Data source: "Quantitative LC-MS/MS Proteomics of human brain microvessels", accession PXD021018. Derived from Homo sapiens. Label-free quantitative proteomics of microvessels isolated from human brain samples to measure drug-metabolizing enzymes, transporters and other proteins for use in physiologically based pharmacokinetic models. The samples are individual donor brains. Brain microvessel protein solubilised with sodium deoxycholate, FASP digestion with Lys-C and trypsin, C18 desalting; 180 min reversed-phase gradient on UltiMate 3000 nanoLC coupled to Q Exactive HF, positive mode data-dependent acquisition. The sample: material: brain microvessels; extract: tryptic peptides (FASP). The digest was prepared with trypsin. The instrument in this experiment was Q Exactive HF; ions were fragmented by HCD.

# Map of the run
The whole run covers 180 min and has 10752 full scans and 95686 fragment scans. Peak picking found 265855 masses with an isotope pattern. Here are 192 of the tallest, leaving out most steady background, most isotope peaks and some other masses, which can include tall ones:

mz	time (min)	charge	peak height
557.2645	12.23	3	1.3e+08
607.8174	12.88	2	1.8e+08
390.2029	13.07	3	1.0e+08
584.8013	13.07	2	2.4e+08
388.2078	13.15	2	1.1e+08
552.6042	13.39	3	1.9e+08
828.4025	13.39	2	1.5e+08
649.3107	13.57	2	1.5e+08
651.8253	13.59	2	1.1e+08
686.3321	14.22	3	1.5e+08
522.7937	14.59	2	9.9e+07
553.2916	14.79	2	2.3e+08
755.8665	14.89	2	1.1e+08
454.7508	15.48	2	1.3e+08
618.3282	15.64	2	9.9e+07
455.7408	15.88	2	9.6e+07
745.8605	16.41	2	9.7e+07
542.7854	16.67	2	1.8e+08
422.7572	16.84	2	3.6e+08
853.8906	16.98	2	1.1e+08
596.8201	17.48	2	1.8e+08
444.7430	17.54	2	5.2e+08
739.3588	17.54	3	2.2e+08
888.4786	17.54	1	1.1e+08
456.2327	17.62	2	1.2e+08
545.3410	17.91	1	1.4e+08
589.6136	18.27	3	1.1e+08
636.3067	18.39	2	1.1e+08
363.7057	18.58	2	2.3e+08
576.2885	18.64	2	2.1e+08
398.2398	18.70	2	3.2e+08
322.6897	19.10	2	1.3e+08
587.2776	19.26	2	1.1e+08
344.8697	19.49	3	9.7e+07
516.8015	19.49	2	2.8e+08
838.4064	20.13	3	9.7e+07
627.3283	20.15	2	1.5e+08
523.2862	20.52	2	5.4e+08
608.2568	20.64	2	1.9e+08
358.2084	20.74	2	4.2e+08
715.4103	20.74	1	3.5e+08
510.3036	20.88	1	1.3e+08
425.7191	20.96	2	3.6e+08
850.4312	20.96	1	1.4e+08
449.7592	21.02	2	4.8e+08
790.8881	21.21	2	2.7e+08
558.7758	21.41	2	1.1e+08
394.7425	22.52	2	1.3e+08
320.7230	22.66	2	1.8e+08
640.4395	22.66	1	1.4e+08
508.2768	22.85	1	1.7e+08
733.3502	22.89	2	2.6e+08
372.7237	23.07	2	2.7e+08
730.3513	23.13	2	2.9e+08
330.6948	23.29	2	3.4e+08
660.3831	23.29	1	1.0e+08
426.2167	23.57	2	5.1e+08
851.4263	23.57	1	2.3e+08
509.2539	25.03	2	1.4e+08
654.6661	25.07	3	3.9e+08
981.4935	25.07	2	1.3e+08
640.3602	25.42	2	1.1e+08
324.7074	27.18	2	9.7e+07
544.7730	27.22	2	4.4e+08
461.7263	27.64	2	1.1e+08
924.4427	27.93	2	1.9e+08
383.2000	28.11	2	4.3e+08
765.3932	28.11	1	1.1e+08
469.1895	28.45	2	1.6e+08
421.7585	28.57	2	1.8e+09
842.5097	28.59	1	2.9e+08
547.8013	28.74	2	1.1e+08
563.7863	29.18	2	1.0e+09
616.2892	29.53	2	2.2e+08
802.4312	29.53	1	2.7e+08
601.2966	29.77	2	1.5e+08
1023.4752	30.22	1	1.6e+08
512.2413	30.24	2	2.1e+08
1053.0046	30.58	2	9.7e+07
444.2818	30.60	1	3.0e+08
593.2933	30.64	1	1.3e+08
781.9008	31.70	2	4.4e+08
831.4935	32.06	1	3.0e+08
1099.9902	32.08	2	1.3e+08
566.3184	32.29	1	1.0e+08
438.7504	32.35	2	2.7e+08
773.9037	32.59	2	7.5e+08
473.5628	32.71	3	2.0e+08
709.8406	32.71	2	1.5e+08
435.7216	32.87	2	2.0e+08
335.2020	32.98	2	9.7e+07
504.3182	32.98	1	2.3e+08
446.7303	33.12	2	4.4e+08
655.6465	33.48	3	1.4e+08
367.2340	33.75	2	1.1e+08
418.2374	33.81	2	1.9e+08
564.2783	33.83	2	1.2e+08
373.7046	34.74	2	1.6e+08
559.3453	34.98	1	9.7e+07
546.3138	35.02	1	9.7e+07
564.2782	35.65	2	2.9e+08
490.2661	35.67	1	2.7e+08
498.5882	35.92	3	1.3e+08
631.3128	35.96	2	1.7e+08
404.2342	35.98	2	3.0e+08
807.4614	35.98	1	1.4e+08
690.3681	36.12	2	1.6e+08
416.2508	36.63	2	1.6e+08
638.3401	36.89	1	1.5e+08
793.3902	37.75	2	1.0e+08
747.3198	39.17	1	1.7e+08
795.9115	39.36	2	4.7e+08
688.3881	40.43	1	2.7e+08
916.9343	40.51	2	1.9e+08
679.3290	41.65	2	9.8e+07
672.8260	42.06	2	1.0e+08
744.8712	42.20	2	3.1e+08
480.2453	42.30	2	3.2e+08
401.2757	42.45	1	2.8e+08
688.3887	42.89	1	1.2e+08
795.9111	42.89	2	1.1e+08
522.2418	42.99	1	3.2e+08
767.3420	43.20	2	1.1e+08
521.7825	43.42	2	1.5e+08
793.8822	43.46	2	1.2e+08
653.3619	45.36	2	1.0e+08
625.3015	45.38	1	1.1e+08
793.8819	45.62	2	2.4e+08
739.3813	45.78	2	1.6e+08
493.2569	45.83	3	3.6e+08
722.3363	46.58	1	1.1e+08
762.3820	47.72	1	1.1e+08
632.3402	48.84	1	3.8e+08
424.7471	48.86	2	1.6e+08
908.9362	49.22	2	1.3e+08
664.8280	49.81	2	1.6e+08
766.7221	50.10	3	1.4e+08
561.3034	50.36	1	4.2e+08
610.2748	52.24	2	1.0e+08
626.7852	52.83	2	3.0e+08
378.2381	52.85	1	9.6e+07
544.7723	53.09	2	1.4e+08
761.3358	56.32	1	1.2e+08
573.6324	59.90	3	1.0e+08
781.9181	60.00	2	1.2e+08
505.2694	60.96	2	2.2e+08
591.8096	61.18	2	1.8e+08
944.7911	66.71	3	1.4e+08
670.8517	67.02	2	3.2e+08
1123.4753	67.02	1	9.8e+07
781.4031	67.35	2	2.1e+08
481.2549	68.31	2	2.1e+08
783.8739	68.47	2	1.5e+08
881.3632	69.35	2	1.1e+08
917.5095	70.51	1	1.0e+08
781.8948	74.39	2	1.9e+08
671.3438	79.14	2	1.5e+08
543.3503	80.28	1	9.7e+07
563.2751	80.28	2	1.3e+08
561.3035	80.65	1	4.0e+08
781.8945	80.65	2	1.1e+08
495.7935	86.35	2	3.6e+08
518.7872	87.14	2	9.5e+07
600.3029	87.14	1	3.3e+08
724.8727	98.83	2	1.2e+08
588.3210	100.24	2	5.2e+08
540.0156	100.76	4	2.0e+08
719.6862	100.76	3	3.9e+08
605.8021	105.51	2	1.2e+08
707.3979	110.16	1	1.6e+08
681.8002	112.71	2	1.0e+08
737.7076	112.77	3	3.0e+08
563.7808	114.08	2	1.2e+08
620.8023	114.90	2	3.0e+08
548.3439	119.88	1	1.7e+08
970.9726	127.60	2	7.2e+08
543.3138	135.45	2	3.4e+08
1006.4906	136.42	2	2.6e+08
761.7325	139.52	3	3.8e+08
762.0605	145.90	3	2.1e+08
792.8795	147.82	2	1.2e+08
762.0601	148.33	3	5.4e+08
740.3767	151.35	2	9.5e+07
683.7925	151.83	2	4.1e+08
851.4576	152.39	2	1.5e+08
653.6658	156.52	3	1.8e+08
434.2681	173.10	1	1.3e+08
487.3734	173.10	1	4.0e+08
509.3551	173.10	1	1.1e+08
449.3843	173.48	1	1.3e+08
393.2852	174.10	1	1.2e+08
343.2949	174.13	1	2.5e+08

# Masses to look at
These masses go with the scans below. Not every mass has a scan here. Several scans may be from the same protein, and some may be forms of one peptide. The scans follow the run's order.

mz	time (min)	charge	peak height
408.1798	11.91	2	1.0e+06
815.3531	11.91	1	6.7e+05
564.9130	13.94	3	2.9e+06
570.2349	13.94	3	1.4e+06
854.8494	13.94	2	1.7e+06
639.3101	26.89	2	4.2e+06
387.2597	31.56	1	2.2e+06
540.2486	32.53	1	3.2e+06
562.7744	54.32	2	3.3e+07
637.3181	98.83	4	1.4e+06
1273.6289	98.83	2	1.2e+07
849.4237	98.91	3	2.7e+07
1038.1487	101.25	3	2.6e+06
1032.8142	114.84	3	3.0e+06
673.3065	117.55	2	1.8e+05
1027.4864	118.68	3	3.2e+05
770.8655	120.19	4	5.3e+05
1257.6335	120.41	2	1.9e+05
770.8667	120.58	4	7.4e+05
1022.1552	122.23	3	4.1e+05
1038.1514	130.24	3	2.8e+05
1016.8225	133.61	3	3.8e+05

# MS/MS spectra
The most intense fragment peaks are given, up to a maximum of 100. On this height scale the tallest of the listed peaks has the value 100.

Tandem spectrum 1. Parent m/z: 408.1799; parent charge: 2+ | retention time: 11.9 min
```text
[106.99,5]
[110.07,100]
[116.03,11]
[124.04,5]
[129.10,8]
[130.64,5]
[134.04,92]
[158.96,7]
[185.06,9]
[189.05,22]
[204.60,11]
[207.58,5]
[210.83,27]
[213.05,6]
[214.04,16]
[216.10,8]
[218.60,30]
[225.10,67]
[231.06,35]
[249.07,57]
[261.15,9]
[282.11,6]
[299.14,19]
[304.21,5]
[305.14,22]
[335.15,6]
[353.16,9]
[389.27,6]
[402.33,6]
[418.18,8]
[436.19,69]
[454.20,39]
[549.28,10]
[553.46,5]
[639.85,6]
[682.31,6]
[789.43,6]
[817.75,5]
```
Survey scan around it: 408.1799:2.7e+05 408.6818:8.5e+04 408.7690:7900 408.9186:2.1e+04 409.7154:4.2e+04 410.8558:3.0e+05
Ranking:
1. HSQTIDD 98%
From: Collagen alpha-1(IV) chain (COL4A1, P02462)
Ions assigned:
110.07  imm(H)
134.04  y(1)
436.19  b(4)-H2O
225.10  b(2)
249.07  y(2)
454.20  b(4)
231.06  y(2)-H2O
218.60  b(4)-H2O++
116.03  y(1)-H2O
549.28  b(5)-H2O
353.16  b(3)
216.10  internal SQ
335.15  b(3)-H2O
682.31  b(6)

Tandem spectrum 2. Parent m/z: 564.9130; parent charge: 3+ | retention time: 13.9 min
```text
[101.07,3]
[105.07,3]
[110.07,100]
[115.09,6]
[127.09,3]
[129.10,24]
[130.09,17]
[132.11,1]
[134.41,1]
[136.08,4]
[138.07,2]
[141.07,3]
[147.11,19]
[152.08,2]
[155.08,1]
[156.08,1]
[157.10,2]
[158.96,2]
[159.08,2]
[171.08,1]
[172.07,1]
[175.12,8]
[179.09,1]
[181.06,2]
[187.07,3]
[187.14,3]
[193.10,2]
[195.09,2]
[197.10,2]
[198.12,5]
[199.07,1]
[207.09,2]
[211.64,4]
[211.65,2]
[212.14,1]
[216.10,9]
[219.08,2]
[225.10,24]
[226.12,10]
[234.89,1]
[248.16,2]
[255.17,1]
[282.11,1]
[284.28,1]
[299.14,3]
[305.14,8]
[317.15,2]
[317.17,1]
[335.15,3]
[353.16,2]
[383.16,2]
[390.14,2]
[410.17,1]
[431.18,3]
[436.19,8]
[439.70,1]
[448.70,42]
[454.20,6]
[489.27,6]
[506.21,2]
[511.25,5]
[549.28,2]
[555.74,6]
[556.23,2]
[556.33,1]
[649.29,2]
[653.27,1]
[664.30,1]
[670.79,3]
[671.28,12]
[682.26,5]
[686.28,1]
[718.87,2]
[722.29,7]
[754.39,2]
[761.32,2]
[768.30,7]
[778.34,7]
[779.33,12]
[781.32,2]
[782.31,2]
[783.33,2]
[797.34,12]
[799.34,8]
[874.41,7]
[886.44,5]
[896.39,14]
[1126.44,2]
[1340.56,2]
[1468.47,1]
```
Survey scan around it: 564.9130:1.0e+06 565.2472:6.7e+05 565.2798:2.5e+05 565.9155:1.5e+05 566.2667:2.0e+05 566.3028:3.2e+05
Ranking: unassigned

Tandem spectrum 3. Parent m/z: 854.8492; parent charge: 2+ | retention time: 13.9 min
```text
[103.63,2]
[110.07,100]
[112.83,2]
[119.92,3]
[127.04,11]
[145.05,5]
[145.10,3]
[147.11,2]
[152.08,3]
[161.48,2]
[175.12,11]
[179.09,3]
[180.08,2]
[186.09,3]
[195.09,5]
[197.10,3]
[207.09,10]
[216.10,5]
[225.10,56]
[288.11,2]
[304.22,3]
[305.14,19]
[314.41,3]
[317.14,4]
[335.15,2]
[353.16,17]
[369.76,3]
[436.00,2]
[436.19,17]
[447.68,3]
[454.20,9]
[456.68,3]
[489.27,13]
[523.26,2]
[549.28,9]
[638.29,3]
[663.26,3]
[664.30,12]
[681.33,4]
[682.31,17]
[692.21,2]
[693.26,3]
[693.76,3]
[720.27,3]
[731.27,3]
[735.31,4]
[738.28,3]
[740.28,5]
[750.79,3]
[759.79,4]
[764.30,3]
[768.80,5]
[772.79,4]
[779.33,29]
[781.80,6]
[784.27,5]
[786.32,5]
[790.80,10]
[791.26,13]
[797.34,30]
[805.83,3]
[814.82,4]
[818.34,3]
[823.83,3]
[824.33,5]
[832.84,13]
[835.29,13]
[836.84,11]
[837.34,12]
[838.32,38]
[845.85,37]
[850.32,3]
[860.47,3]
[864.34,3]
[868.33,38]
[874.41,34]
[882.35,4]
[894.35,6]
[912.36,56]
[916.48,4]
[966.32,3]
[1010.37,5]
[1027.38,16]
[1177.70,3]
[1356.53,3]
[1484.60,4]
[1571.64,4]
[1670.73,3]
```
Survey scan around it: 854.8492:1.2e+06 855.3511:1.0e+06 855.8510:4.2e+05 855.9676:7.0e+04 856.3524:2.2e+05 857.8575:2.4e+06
Relative to scan 1, this peptide measures about 893.34 Da heavier. Shared peaks include scan 1's b(2), b(3), b(4) and b(6). Shifted by that mass: that scan's y(1) to 1027.38 (y(9) here).
Ranking:
1. HSQTIDDPQC(cam)PSGTK + a calcium ion in place of two protons (+37.947 Da) (site open) 90%
From: Collagen alpha-1(IV) chain (COL4A1, P02462)
Ions assigned:
110.07  imm(H)
225.10  b(2)
845.85  precursor-H2O++
874.41  y(8)
353.16  b(3)
682.31  b(6)
436.19  b(4)-H2O
1027.38  y(9)
835.29  b(7)
489.27  y(5)
664.30  b(6)-H2O
207.09  b(2)-H2O
454.20  b(4)
549.28  b(5)-H2O
781.80  b(14)++
1010.37  y(9)-NH3
786.32  y(14)++
216.10  internal SQ
1484.60  y(13)
1571.64  y(14)
772.79  b(14)-H2O++
197.10  a(2)
1356.53  y(12)
693.76  b(12)-H2O++
731.27  b(13)++
147.11  y(1)
335.15  b(3)-H2O

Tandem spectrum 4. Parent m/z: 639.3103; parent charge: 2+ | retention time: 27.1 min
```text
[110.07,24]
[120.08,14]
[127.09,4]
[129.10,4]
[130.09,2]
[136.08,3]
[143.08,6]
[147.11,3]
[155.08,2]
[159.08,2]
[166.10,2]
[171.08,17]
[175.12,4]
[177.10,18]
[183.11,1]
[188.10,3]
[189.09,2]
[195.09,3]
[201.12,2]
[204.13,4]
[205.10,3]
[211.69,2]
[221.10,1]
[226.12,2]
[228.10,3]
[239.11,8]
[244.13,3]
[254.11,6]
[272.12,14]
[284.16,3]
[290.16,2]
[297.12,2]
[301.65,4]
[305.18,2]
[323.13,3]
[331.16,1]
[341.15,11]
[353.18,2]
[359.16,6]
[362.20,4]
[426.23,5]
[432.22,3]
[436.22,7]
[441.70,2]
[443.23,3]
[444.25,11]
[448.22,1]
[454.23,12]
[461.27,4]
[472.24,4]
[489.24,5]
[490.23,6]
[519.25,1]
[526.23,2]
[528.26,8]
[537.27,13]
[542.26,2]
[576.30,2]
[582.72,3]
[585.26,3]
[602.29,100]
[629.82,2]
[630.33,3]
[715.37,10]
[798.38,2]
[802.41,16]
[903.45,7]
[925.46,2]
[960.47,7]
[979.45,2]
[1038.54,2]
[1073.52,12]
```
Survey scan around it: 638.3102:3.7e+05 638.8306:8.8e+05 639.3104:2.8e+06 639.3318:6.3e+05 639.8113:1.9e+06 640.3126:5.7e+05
Ranking:
1. GFP(ox)GTSLP(ox)GP(ox)SGR 75%
From: Collagen alpha-1(IV) chain (COL4A1, P02462), if the peptide is right
Ions assigned:
602.29  y(6)
177.10  a(2)
171.08  internal P(ox)G
802.41  y(8)
120.08  imm(F)
272.12  internal P(ox)GT
537.27  y(11)++
1073.52  y(11)
715.37  y(7)
528.26  y(11)-H2O++
960.47  y(10)
903.45  y(9)
359.16  internal P(ox)GTS
254.11  internal P(ox)GT-H2O
143.08  internal P(ox)G-CO
489.24  y(5)
472.24  internal P(ox)GTSL
175.12  y(1)
301.65  y(6)++
585.26  y(6)-NH3
443.23  y(9)-H2O++
205.10  b(2)
284.16  internal LP(ox)G
432.22  y(4)
189.09  internal TS
201.12  internal SL
159.08  internal GT
183.11  internal SL-H2O

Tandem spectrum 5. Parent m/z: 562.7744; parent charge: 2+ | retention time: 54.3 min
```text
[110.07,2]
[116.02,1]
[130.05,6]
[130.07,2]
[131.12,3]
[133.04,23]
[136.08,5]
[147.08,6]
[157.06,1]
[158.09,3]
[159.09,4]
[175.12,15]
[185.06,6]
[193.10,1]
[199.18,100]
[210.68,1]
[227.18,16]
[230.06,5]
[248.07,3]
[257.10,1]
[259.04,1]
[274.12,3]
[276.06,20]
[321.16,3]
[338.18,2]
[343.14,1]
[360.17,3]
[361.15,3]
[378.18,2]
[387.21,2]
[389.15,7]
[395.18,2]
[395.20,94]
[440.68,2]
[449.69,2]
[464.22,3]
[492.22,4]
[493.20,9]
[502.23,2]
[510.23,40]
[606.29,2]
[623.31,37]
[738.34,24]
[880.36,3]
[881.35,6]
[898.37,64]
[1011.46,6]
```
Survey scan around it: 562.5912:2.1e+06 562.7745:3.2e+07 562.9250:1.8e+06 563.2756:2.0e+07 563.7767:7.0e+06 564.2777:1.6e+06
Ranking:
1. LIC(cam)DIDGYR 99%
From: Collagen alpha-1(IV) chain (COL4A1, P02462)
Ions assigned:
199.18  a(2)
395.20  y(3)
898.37  y(7)
510.23  y(4)
623.31  y(5)
738.34  y(6)
133.04  imm(C(cam))
276.06  internal C(cam)D
227.18  b(2)
175.12  y(1)
493.20  y(4)-NH3
389.15  internal IC(cam)D
881.35  y(7)-NH3
1011.46  y(8)
136.08  imm(Y)
492.22  y(4)-H2O
158.09  y(1)-NH3
880.36  y(7)-H2O
274.12  internal IC(cam)
248.07  internal C(cam)D-CO
321.16  y(2)-NH3
440.68  y(7)-H2O++
449.69  y(7)++
387.21  b(3)
338.18  y(2)
378.18  y(3)-NH3
502.23  b(4)
606.29  y(5)-NH3

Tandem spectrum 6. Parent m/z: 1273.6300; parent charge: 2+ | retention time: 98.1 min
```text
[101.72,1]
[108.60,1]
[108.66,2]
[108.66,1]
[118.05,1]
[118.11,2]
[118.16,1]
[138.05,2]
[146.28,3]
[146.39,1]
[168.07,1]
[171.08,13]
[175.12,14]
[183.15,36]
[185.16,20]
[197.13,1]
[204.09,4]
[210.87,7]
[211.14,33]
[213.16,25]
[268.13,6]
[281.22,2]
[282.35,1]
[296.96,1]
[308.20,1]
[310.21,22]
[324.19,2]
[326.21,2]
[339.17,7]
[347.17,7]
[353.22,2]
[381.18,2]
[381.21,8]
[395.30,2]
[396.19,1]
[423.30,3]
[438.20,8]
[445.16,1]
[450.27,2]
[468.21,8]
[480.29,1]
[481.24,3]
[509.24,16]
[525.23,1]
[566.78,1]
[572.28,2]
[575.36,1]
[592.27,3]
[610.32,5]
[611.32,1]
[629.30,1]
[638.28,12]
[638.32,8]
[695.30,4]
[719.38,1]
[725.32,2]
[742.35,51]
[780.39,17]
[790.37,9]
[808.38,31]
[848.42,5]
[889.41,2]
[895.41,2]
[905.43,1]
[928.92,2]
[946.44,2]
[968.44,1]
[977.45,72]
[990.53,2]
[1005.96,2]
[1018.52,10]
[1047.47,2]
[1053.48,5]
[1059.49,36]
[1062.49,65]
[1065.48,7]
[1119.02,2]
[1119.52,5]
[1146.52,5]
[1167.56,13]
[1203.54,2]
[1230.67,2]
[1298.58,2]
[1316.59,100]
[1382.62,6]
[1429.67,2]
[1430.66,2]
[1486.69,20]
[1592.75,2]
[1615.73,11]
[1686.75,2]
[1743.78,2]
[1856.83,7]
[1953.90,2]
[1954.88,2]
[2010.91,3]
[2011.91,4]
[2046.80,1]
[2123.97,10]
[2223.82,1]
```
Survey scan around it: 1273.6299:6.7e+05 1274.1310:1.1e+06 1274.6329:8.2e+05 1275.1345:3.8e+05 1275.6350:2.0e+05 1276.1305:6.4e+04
Ranking:
1. IVPLP(ox)GPP(ox)GAEGLP(ox)GSP(ox)GFP(ox)GPQGDR 90%
From: Collagen alpha-1(IV) chain (COL4A1, P02462)
Ions assigned:
1316.59  y(13)
977.45  y(20)++
1062.49  y(22)++
742.35  y(7)
1059.49  y(10)
183.15  internal PL-CO
211.14  internal PL
213.16  b(2)
310.21  b(3)
1486.69  y(15)
185.16  a(2)
509.24  internal P(ox)GPP(ox)GA
175.12  y(1)
1167.56  y(24)++
171.08  internal P(ox)G
1615.73  y(16)
2123.97  y(22)
468.21  internal PP(ox)GAE
438.20  internal P(ox)GPP(ox)G
381.21  internal PLP(ox)G
347.17  y(3)
1856.83  y(19)
339.17  internal PP(ox)GA
268.13  internal P(ox)GP
1146.52  y(11)
1053.48  y(22)-H2O++
2011.91  y(21) isotope
2010.91  y(21)
423.30  b(4)
1430.66  y(14) isotope
572.28  y(5)
1953.90  y(20)
1298.58  y(13)-H2O
1005.96  y(21)++
1429.67  y(14)
725.32  y(7)-NH3
381.18  internal P(ox)GPP(ox)
928.92  y(19)++
946.44  y(9)
889.41  y(8)
324.19  internal PLP(ox)
395.30  a(4)
1203.54  y(12)
1119.02  y(23)++
1743.78  y(18)
1230.67  b(13)
1686.75  y(17)
575.36  b(6)-H2O
629.30  y(6)
197.13  internal VP
525.23  internal PP(ox)GAEG
968.44  y(20)-H2O++
396.19  internal P(ox)GPQ

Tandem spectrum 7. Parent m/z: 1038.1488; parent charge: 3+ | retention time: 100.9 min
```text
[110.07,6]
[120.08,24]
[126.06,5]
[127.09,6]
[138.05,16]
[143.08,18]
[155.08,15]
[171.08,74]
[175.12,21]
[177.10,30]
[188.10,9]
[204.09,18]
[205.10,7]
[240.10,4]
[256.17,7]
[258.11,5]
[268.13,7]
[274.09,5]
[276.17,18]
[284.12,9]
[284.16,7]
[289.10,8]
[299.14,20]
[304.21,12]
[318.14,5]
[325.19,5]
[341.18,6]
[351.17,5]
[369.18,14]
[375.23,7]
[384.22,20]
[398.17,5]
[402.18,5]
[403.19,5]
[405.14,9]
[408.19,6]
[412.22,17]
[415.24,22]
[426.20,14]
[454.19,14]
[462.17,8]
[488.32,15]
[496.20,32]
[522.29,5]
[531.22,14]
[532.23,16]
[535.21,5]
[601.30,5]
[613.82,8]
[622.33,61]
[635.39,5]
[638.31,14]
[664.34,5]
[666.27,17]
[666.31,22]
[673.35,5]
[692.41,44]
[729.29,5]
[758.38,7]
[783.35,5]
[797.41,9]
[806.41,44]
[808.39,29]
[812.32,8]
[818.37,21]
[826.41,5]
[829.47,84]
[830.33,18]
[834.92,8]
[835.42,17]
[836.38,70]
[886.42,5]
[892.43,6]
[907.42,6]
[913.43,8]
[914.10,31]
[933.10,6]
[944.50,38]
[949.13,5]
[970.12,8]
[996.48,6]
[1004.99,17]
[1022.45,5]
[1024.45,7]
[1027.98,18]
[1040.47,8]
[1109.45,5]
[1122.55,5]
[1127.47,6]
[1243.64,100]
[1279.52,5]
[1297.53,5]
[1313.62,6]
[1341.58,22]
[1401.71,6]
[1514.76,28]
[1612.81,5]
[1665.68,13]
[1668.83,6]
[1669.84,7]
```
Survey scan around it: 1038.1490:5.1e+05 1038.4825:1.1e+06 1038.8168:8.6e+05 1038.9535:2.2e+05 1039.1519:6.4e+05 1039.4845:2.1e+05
Ranking:
1. GFP(ox)GPP(ox)GP(ox)DGLP(ox)GSM(ox)GPP(ox)GTP(ox)SVDHGFLVTR 35%
2. GFP(ox)GP(ox)P(ox)GPDGLP(ox)GSM(ox)GPP(ox)GTP(ox)SVDHGFLVTR 35%
The peaks do not settle the modification site.
From: Collagen alpha-1(IV) chain (COL4A1, P02462), if the peptide is right
Ions assigned for the first candidate:
1243.64  y(11)
829.47  y(7)
171.08  internal P(ox)G
622.33  y(11)++
806.41  y(15)++
692.41  y(6)
944.50  y(8)
496.20  internal PP(ox)GP(ox)D
177.10  a(2)
1514.76  y(14)
120.08  imm(F)
415.24  y(7)++
175.12  y(1)
276.17  y(2)
143.08  internal P(ox)G-CO
1027.98  y(20)-H2O++
488.32  y(4)
155.08  internal GP
369.18  internal PP(ox)GT
284.12  internal P(ox)GP(ox)
405.14  internal P(ox)GSM(ox)
797.41  y(15)-H2O++
834.92  y(16)++
1040.47  b(11)
970.12  y(29)+++
462.17  internal P(ox)GSM(ox)G
205.10  b(2)
268.13  internal P(ox)GP
375.23  y(3)
284.16  internal GLP(ox)
1669.84  y(16) isotope
341.18  internal GLP(ox)G
1401.71  y(13)
1668.83  y(16)
127.09  internal GP-CO
110.07  imm(H)
826.41  y(16)-NH3++
522.29  y(9)++
258.11  internal P(ox)GS
318.14  b(3)
1022.45  b(11)-H2O
635.39  y(5)
240.10  internal P(ox)GS-H2O

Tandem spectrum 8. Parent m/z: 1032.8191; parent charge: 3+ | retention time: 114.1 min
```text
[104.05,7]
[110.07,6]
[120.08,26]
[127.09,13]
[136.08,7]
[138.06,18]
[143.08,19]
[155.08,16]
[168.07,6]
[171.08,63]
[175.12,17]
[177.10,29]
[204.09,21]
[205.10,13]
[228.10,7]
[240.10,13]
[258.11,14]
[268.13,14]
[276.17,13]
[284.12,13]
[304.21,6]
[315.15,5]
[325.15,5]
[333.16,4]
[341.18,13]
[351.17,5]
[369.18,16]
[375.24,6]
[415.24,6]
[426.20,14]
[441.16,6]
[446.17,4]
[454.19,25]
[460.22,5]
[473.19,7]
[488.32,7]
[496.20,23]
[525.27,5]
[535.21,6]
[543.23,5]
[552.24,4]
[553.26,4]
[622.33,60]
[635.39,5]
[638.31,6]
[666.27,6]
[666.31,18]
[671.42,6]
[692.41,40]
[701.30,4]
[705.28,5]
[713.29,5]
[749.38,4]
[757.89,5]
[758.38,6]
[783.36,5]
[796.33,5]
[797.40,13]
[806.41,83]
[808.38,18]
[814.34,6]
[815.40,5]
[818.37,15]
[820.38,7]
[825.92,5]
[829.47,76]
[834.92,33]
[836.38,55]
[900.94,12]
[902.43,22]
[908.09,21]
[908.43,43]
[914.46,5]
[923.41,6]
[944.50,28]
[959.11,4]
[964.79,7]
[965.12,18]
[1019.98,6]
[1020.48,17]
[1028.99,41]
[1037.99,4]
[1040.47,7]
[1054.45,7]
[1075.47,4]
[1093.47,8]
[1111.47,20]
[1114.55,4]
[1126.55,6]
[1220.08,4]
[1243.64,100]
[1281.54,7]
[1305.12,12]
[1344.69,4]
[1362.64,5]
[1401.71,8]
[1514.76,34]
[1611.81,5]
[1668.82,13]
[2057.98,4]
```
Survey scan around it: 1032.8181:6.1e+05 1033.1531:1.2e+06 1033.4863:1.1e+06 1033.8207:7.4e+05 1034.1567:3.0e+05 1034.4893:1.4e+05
Ranking:
1. GFP(ox)GP(ox)P(ox)GPDGLP(ox)GSMGPP(ox)GTP(ox)SVDHGFLVTR 65%
2. GFP(ox)GP(ox)P(ox)GPDGLPGSM(ox)GPP(ox)GTP(ox)SVDHGFLVTR 10%
The peaks do not settle the modification site.
From: Collagen alpha-1(IV) chain (COL4A1, P02462), if the peptide is right
Ions assigned for the first candidate:
1243.64  y(11)
806.41  y(15)++
829.47  y(7)
171.08  internal P(ox)G
622.33  y(11)++
1028.99  y(20)++
692.41  y(6)
1514.76  y(14)
834.92  y(16)++
177.10  a(2)
944.50  y(8)
120.08  imm(F)
454.19  internal P(ox)GP(ox)P(ox)G
496.20  internal P(ox)P(ox)GPD
143.08  internal P(ox)G-CO
965.12  y(29)+++ isotope
175.12  y(1)
1020.48  y(20)-NH3++
155.08  internal GP
369.18  internal PP(ox)GT
268.13  internal P(ox)GP
258.11  internal P(ox)GS
797.40  y(15)-H2O++
276.17  y(2)
205.10  b(2)
284.12  internal P(ox)GP(ox)
341.18  internal GLP(ox)G
127.09  internal GP-CO
240.10  internal P(ox)GS-H2O
1305.12  y(26)++
1401.71  y(13)
104.05  imm(M)
964.79  y(29)+++
1040.47  b(11)
488.32  y(4)
375.24  y(3)
415.24  y(7)++
110.07  imm(H)
758.38  y(14)++ isotope
1019.98  y(20)-H2O++
1611.81  y(15)
325.15  internal GPP(ox)G
825.92  y(16)-H2O++
757.89  y(14)++
543.23  internal P(ox)GSMGP
635.39  y(5)
1344.69  y(12)
446.17  internal P(ox)GSMG
552.24  internal P(ox)SVDH
749.38  y(14)-NH3++
1220.08  y(24)++
553.26  internal P(ox)GPDGL

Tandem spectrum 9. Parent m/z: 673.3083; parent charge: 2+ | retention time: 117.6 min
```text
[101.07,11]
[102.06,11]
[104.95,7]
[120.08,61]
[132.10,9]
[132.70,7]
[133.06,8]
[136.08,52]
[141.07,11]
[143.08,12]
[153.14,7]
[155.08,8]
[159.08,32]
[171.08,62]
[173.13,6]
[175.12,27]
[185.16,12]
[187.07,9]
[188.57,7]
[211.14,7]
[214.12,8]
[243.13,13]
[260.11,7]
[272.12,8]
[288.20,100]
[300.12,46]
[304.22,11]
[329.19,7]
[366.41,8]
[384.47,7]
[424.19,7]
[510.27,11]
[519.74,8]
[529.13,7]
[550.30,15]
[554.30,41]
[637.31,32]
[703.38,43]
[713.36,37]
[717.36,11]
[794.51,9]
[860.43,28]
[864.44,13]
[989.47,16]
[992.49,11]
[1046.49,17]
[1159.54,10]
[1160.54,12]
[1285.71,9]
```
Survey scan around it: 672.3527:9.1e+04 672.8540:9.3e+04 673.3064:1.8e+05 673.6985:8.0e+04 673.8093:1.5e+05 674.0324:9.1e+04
Ranking:
1. GEP(ox)GEFYFDLR 90%
From: Collagen alpha-1(IV) chain (COL4A1, P02462)
Ions assigned:
288.20  y(2)
171.08  internal P(ox)G
120.08  imm(F)
136.08  imm(Y)
300.12  b(3)
713.36  y(5)
159.08  a(2)
860.43  y(6)
175.12  y(1)
1046.49  y(8)
989.47  y(7)
550.30  y(4)
143.08  internal P(ox)G-CO
1160.54  y(9) isotope
102.06  imm(E)
1159.54  y(9)
187.07  b(2)
272.12  a(3)

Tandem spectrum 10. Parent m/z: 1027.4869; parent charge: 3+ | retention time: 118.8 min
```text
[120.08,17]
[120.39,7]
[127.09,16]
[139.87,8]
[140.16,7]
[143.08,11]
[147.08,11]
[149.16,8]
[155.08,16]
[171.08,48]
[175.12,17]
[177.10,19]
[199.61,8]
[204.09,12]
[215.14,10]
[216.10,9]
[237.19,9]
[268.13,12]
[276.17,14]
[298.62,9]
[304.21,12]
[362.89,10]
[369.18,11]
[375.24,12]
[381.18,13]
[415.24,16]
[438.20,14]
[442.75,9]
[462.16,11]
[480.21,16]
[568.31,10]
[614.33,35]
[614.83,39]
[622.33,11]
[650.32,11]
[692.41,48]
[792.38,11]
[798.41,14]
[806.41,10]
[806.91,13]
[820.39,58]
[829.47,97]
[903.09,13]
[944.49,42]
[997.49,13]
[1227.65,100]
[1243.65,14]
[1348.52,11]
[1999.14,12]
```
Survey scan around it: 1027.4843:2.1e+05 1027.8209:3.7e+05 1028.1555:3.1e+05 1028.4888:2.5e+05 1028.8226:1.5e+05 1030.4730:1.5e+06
Ranking:
1. GFP(ox)GP(ox)P(ox)GPDGLPGSM(ox)GPP(ox)GTPSVDHGFLVTR 10%
2. GFP(ox)GPP(ox)GPDGLP(ox)GSM(ox)GP(ox)PGTPSVDHGFLVTR 10%
3. GFP(ox)GP(ox)P(ox)GPDGLP(ox)GSMGP(ox)PGTPSVDHGFLVTR 5%
The peaks do not settle the modification site.
From: Collagen alpha-1(IV) chain (COL4A1, P02462), if the peptide is right
Ions assigned for the first candidate:
1227.65  y(11)
829.47  y(7)
692.41  y(6)
171.08  internal P(ox)G
944.49  y(8)
614.83  y(11)++ isotope
614.33  y(11)++
177.10  a(2)
120.08  imm(F)
175.12  y(1)
155.08  internal GP
415.24  y(7)++
127.09  internal GP-CO
798.41  y(15)++
276.17  y(2)
381.18  internal P(ox)P(ox)GP
268.13  internal P(ox)GP
375.24  y(3)
143.08  internal P(ox)G-CO
369.18  internal PP(ox)GT

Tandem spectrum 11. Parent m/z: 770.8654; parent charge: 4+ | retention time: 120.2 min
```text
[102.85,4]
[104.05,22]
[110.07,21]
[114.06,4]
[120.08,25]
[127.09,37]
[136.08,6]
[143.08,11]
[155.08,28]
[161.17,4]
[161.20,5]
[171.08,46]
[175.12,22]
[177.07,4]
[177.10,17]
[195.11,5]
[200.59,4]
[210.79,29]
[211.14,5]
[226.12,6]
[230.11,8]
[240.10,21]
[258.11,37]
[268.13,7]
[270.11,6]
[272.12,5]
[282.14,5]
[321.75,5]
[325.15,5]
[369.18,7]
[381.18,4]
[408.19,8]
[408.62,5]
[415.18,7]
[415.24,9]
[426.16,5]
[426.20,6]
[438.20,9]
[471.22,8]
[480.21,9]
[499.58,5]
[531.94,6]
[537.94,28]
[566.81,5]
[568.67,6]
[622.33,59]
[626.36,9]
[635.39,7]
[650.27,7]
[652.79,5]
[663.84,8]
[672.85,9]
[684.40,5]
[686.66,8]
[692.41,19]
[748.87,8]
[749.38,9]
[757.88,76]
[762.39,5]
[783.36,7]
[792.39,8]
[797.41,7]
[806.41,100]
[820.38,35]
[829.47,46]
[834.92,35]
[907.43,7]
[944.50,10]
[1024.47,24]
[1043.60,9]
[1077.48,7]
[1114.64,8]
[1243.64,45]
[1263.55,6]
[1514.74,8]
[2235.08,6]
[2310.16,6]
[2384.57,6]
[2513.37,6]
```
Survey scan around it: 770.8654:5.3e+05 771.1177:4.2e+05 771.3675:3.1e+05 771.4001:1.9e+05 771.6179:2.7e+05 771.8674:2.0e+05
Ranking:
1. GFP(ox)GPP(ox)GPDGLPGSM(ox)GPP(ox)GTP(ox)SVDHGFLVTR 20%
2. GFP(ox)GP(ox)PGPDGLP(ox)GSMGPP(ox)GTP(ox)SVDHGFLVTR 15%
The peaks do not settle the modification site.
From: Collagen alpha-1(IV) chain (COL4A1, P02462), if the peptide is right
Ions assigned for the first candidate:
806.41  y(15)++
757.88  y(14)++
622.33  y(11)++
171.08  internal P(ox)G
829.47  y(7)
1243.64  y(11)
127.09  internal GP-CO
834.92  y(16)++
537.94  y(15)+++
155.08  internal GP
120.08  imm(F)
1024.47  b(11)
104.05  imm(M)
175.12  y(1)
110.07  imm(H)
692.41  y(6)
177.10  a(2)
143.08  internal P(ox)G-CO
944.50  y(8)
438.20  internal P(ox)GPP(ox)G
749.38  y(14)-H2O++ isotope
415.24  y(7)++
480.21  internal PP(ox)GPD
672.85  y(12)++
748.87  y(14)-H2O++
663.84  y(12)-H2O++
268.13  internal P(ox)GP
797.41  y(15)-H2O++
415.18  internal P(ox)SVD
635.39  y(5)
369.18  internal PP(ox)GT
270.11  internal GPD
272.12  internal P(ox)GT
325.15  internal GPP(ox)G
211.14  internal LP
381.18  internal P(ox)GPP(ox)

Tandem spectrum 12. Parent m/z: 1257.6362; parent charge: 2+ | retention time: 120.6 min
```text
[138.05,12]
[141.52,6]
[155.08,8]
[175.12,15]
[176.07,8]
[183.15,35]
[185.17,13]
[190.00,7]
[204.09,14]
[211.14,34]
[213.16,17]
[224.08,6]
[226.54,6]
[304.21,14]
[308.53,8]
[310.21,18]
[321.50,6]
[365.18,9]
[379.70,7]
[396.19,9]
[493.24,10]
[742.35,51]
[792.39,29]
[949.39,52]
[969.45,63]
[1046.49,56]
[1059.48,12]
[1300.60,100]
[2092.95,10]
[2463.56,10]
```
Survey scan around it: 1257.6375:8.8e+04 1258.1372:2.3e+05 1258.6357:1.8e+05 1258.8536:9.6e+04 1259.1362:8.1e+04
Ranking:
1. IVPLPGPP(ox)GAEGLPGSP(ox)GFP(ox)GPQGDR 30%
From: Collagen alpha-1(IV) chain (COL4A1, P02462), if the peptide is right
Ions assigned:
1300.60  y(13)
969.45  y(20)++
1046.49  y(22)++
742.35  y(7)
183.15  internal PL-CO
211.14  internal PL
310.21  b(3)
213.16  b(2)
175.12  y(1)
185.17  a(2)
1059.48  y(10)
493.24  internal PGPP(ox)GA
396.19  internal P(ox)GPQ
365.18  internal PGPP(ox)
155.08  internal PG

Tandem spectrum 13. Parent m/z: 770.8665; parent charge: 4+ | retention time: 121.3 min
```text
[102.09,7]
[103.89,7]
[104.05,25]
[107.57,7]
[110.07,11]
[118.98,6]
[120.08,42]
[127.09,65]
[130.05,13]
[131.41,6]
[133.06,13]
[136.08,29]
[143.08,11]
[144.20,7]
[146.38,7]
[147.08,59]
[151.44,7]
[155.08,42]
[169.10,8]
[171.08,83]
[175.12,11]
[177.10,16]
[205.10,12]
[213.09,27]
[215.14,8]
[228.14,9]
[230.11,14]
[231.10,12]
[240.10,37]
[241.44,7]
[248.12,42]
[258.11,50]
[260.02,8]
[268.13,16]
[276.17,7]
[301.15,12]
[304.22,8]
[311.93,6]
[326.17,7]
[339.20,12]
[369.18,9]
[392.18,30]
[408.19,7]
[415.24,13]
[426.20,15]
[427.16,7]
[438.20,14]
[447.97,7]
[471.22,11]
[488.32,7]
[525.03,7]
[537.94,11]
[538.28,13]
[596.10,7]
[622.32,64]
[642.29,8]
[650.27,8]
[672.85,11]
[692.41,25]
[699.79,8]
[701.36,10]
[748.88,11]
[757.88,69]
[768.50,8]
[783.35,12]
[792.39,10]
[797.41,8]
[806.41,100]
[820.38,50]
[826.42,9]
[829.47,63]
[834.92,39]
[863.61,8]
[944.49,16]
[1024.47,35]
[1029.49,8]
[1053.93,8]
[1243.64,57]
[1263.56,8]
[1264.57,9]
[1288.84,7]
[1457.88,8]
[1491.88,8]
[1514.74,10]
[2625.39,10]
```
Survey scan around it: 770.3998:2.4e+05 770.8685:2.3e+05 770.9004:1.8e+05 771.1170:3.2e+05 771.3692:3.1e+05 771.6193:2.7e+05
Ranking:
1. GFP(ox)GPP(ox)GPDGLPGSM(ox)GPP(ox)GTP(ox)SVDHGFLVTR 35%
2. GFP(ox)GP(ox)PGPDGLP(ox)GSMGPP(ox)GTP(ox)SVDHGFLVTR 30%
The peaks do not settle the modification site.
From: Collagen alpha-1(IV) chain (COL4A1, P02462), if the peptide is right
Ions assigned for the first candidate:
806.41  y(15)++
171.08  internal P(ox)G
757.88  y(14)++
127.09  internal GP-CO
622.32  y(11)++
829.47  y(7)
1243.64  y(11)
120.08  imm(F)
155.08  internal GP
834.92  y(16)++
1024.47  b(11)
213.09  internal PD
104.05  imm(M)
692.41  y(6)
177.10  a(2)
268.13  internal P(ox)GP
944.49  y(8)
438.20  internal P(ox)GPP(ox)G
538.28  y(15)+++ isotope
415.24  y(7)++
205.10  b(2)
537.94  y(15)+++
672.85  y(12)++
175.12  y(1)
143.08  internal P(ox)G-CO
110.07  imm(H)
748.88  y(14)-H2O++
1514.74  y(14)
701.36  y(13)++
369.18  internal PP(ox)GT
826.42  y(16)-NH3++
642.29  b(7)
797.41  y(15)-H2O++
488.32  y(4)
276.17  y(2)

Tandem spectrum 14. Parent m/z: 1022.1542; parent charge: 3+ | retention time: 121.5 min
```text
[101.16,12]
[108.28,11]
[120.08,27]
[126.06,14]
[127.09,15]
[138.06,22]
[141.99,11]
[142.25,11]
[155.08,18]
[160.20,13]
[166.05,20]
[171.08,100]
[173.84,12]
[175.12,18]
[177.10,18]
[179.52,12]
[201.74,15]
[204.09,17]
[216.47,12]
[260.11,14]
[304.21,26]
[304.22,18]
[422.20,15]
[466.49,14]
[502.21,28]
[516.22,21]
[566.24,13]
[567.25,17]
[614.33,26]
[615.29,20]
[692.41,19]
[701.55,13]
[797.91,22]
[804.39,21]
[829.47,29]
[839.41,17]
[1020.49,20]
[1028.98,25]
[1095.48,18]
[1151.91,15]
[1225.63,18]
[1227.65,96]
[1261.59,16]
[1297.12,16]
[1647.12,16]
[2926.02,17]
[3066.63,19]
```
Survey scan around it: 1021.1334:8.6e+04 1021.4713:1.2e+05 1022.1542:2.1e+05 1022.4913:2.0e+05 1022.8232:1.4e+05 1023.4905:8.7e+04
Ranking:
1. GFP(ox)GPPGPDGLP(ox)GSM(ox)GPP(ox)GTPSVDHGFLVTR 20%
2. GFP(ox)GPPGPDGLP(ox)GSMGP(ox)P(ox)GTPSVDHGFLVTR 10%
The peaks do not settle the modification site.
From: Collagen alpha-1(IV) chain (COL4A1, P02462), if the peptide is right
Ions assigned for the first candidate:
1227.65  y(11)
829.47  y(7)
120.08  imm(F)
614.33  y(11)++
1028.98  y(20)++
692.41  y(6)
175.12  y(1)
177.10  a(2)
1297.12  y(26)++
422.20  internal P(ox)GPPG

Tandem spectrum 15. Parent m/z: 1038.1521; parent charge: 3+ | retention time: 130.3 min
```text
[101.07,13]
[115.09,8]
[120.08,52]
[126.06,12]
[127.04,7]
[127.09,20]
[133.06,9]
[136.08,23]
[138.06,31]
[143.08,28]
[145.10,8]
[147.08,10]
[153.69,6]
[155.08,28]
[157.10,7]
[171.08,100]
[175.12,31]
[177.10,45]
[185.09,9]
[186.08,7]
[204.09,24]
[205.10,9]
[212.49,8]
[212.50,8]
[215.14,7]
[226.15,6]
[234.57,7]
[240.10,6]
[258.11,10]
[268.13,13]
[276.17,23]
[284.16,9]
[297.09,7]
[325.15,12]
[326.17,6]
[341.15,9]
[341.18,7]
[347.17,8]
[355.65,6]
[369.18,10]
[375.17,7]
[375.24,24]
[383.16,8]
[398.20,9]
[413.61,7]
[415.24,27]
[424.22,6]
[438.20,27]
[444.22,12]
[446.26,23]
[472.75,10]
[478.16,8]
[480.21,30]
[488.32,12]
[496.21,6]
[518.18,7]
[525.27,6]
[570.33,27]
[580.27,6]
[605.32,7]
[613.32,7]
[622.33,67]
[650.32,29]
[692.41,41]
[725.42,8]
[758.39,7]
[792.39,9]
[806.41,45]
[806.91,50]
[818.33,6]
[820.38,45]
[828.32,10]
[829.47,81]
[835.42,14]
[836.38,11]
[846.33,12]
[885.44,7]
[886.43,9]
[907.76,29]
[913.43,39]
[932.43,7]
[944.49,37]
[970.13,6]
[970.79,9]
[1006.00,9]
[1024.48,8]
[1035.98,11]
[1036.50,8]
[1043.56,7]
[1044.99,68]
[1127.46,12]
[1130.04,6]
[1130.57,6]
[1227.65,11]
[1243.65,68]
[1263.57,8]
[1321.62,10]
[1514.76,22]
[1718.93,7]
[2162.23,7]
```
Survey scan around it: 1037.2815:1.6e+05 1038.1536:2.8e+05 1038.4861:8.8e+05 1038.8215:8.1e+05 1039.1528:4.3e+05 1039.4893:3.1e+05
Ranking:
1. GFP(ox)GPP(ox)GPDGLP(ox)GSM(ox)GP(ox)P(ox)GTP(ox)SVDHGFLVTR 35%
From: Collagen alpha-1(IV) chain (COL4A1, P02462), if the peptide is right
Ions assigned:
829.47  y(7)
1243.65  y(11)
1044.99  y(20)++
622.33  y(11)++
120.08  imm(F)
177.10  a(2)
692.41  y(6)
944.49  y(8)
175.12  y(1)
480.21  internal PP(ox)GPD
415.24  y(7)++
438.20  internal P(ox)GPP(ox)G
375.24  y(3)
276.17  y(2)
1514.76  y(14)
268.13  internal P(ox)GP
488.32  y(4)
325.15  internal GPP(ox)G
1035.98  y(20)-H2O++
472.75  y(8)++
258.11  internal P(ox)GS
205.10  b(2)
341.15  internal GP(ox)P(ox)G
284.16  internal GLP(ox)
383.16  internal P(ox)GPD
1263.57  b(14)-H2O
347.17  a(4)
1024.48  b(11)
613.32  y(11)-H2O++
932.43  y(28)+++
341.18  internal GLP(ox)G
1043.56  y(9)
375.17  b(4)
1130.04  y(22)++
240.10  internal P(ox)GS-H2O

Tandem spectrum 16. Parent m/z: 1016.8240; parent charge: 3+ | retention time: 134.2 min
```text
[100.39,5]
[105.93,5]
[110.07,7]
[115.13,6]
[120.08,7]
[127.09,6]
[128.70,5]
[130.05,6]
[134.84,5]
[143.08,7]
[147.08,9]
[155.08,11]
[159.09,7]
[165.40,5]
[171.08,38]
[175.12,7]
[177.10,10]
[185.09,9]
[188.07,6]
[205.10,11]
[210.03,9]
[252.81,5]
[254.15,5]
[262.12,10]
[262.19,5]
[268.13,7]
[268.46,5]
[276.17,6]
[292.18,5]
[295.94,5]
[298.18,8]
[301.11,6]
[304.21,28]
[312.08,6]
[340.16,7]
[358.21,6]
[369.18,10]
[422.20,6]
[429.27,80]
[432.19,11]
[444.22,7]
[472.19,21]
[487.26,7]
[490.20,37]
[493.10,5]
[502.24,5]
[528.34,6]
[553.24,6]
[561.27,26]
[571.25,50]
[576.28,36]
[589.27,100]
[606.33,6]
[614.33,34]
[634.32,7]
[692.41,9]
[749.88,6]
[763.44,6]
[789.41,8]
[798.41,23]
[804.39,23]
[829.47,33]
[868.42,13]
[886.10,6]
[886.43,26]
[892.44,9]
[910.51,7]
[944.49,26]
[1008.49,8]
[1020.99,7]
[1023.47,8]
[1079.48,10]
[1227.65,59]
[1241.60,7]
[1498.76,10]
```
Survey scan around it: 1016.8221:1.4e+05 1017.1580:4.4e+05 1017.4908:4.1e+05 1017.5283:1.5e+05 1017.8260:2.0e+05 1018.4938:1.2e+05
Ranking:
1. GFP(ox)GPPGPDGLP(ox)GSMGPP(ox)GTPSVDHGFLVTR 15%
2. GFPGPP(ox)GPDGLP(ox)GSMGPP(ox)GTPSVDHGFLVTR 15%
The peaks do not settle the modification site.
From: Collagen alpha-1(IV) chain (COL4A1, P02462), if the peptide is right
Ions assigned for the first candidate:
1227.65  y(11)
614.33  y(11)++
829.47  y(7)
944.49  y(8)
798.41  y(15)++
205.10  b(2)
177.10  a(2)
369.18  internal PP(ox)GT
1498.76  y(14)
692.41  y(6)
892.44  y(17)++
789.41  y(15)-H2O++
1008.49  b(11)
1020.99  y(20)++
120.08  imm(F)
268.13  internal P(ox)GP
110.07  imm(H)
175.12  y(1)
276.17  y(2)
422.20  internal P(ox)GPPG
749.88  y(14)++

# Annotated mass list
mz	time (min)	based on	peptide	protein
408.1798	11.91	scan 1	HSQTIDD	COL4A1
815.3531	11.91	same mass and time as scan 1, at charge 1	HSQTIDD	COL4A1
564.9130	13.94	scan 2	unknown	-
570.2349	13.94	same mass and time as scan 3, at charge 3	HSQTIDDPQC(cam)PSGTK, carrying a calcium ion in place of two protons (+37.947 Da) at an undetermined site	COL4A1
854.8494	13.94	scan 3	HSQTIDDPQC(cam)PSGTK with a calcium ion in place of two protons (+37.947 Da); the site is not settled	COL4A1
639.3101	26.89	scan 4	GFP(ox)GTSLP(ox)GP(ox)SGR (uncertain)	COL4A1, if the peptide is right
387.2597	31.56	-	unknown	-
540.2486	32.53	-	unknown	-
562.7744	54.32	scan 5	LIC(cam)DIDGYR	COL4A1
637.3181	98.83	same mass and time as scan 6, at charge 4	IVPLP(ox)GPP(ox)GAEGLP(ox)GSP(ox)GFP(ox)GPQGDR	COL4A1
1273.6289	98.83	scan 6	IVPLP(ox)GPP(ox)GAEGLP(ox)GSP(ox)GFP(ox)GPQGDR	COL4A1
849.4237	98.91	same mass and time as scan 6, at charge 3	IVPLP(ox)GPP(ox)GAEGLP(ox)GSP(ox)GFP(ox)GPQGDR	COL4A1
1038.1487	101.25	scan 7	GFP(ox)GPP(ox)GP(ox)DGLP(ox)GSM(ox)GPP(ox)GTP(ox)SVDHGFLVTR (only a guess)	COL4A1, if the peptide is right
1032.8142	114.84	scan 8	GFP(ox)GP(ox)P(ox)GPDGLP(ox)GSMGPP(ox)GTP(ox)SVDHGFLVTR (uncertain)	COL4A1, if the peptide is right
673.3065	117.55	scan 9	GEP(ox)GEFYFDLR	COL4A1
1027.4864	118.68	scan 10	GFP(ox)GP(ox)P(ox)GPDGLPGSM(ox)GPP(ox)GTPSVDHGFLVTR (only a guess)	COL4A1, if the peptide is right
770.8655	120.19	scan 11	GFP(ox)GPP(ox)GPDGLPGSM(ox)GPP(ox)GTP(ox)SVDHGFLVTR (only a guess)	COL4A1, if the peptide is right
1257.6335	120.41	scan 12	IVPLPGPP(ox)GAEGLPGSP(ox)GFP(ox)GPQGDR (only a guess)	COL4A1, if the peptide is right
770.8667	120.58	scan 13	GFP(ox)GPP(ox)GPDGLPGSM(ox)GPP(ox)GTP(ox)SVDHGFLVTR (only a guess)	COL4A1, if the peptide is right
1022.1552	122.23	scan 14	GFP(ox)GPPGPDGLP(ox)GSM(ox)GPP(ox)GTPSVDHGFLVTR (only a guess)	COL4A1, if the peptide is right
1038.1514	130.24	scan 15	GFP(ox)GPP(ox)GPDGLP(ox)GSM(ox)GP(ox)P(ox)GTP(ox)SVDHGFLVTR (only a guess)	COL4A1, if the peptide is right
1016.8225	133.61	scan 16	GFP(ox)GPPGPDGLP(ox)GSMGPP(ox)GTPSVDHGFLVTR (only a guess)	COL4A1, if the peptide is right

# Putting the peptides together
- Scans 1, 3, 5, 6 and 9: 5 peptides of Collagen alpha-1(IV) chain (COL4A1, P02462). These scans cover residues 468-476, 528-538, 641-666 and 1451-1465 of its 1669 residues. Scans 4, 7, 8, 10, 11, 12, 13, 14, 15 and 16 may belong here too.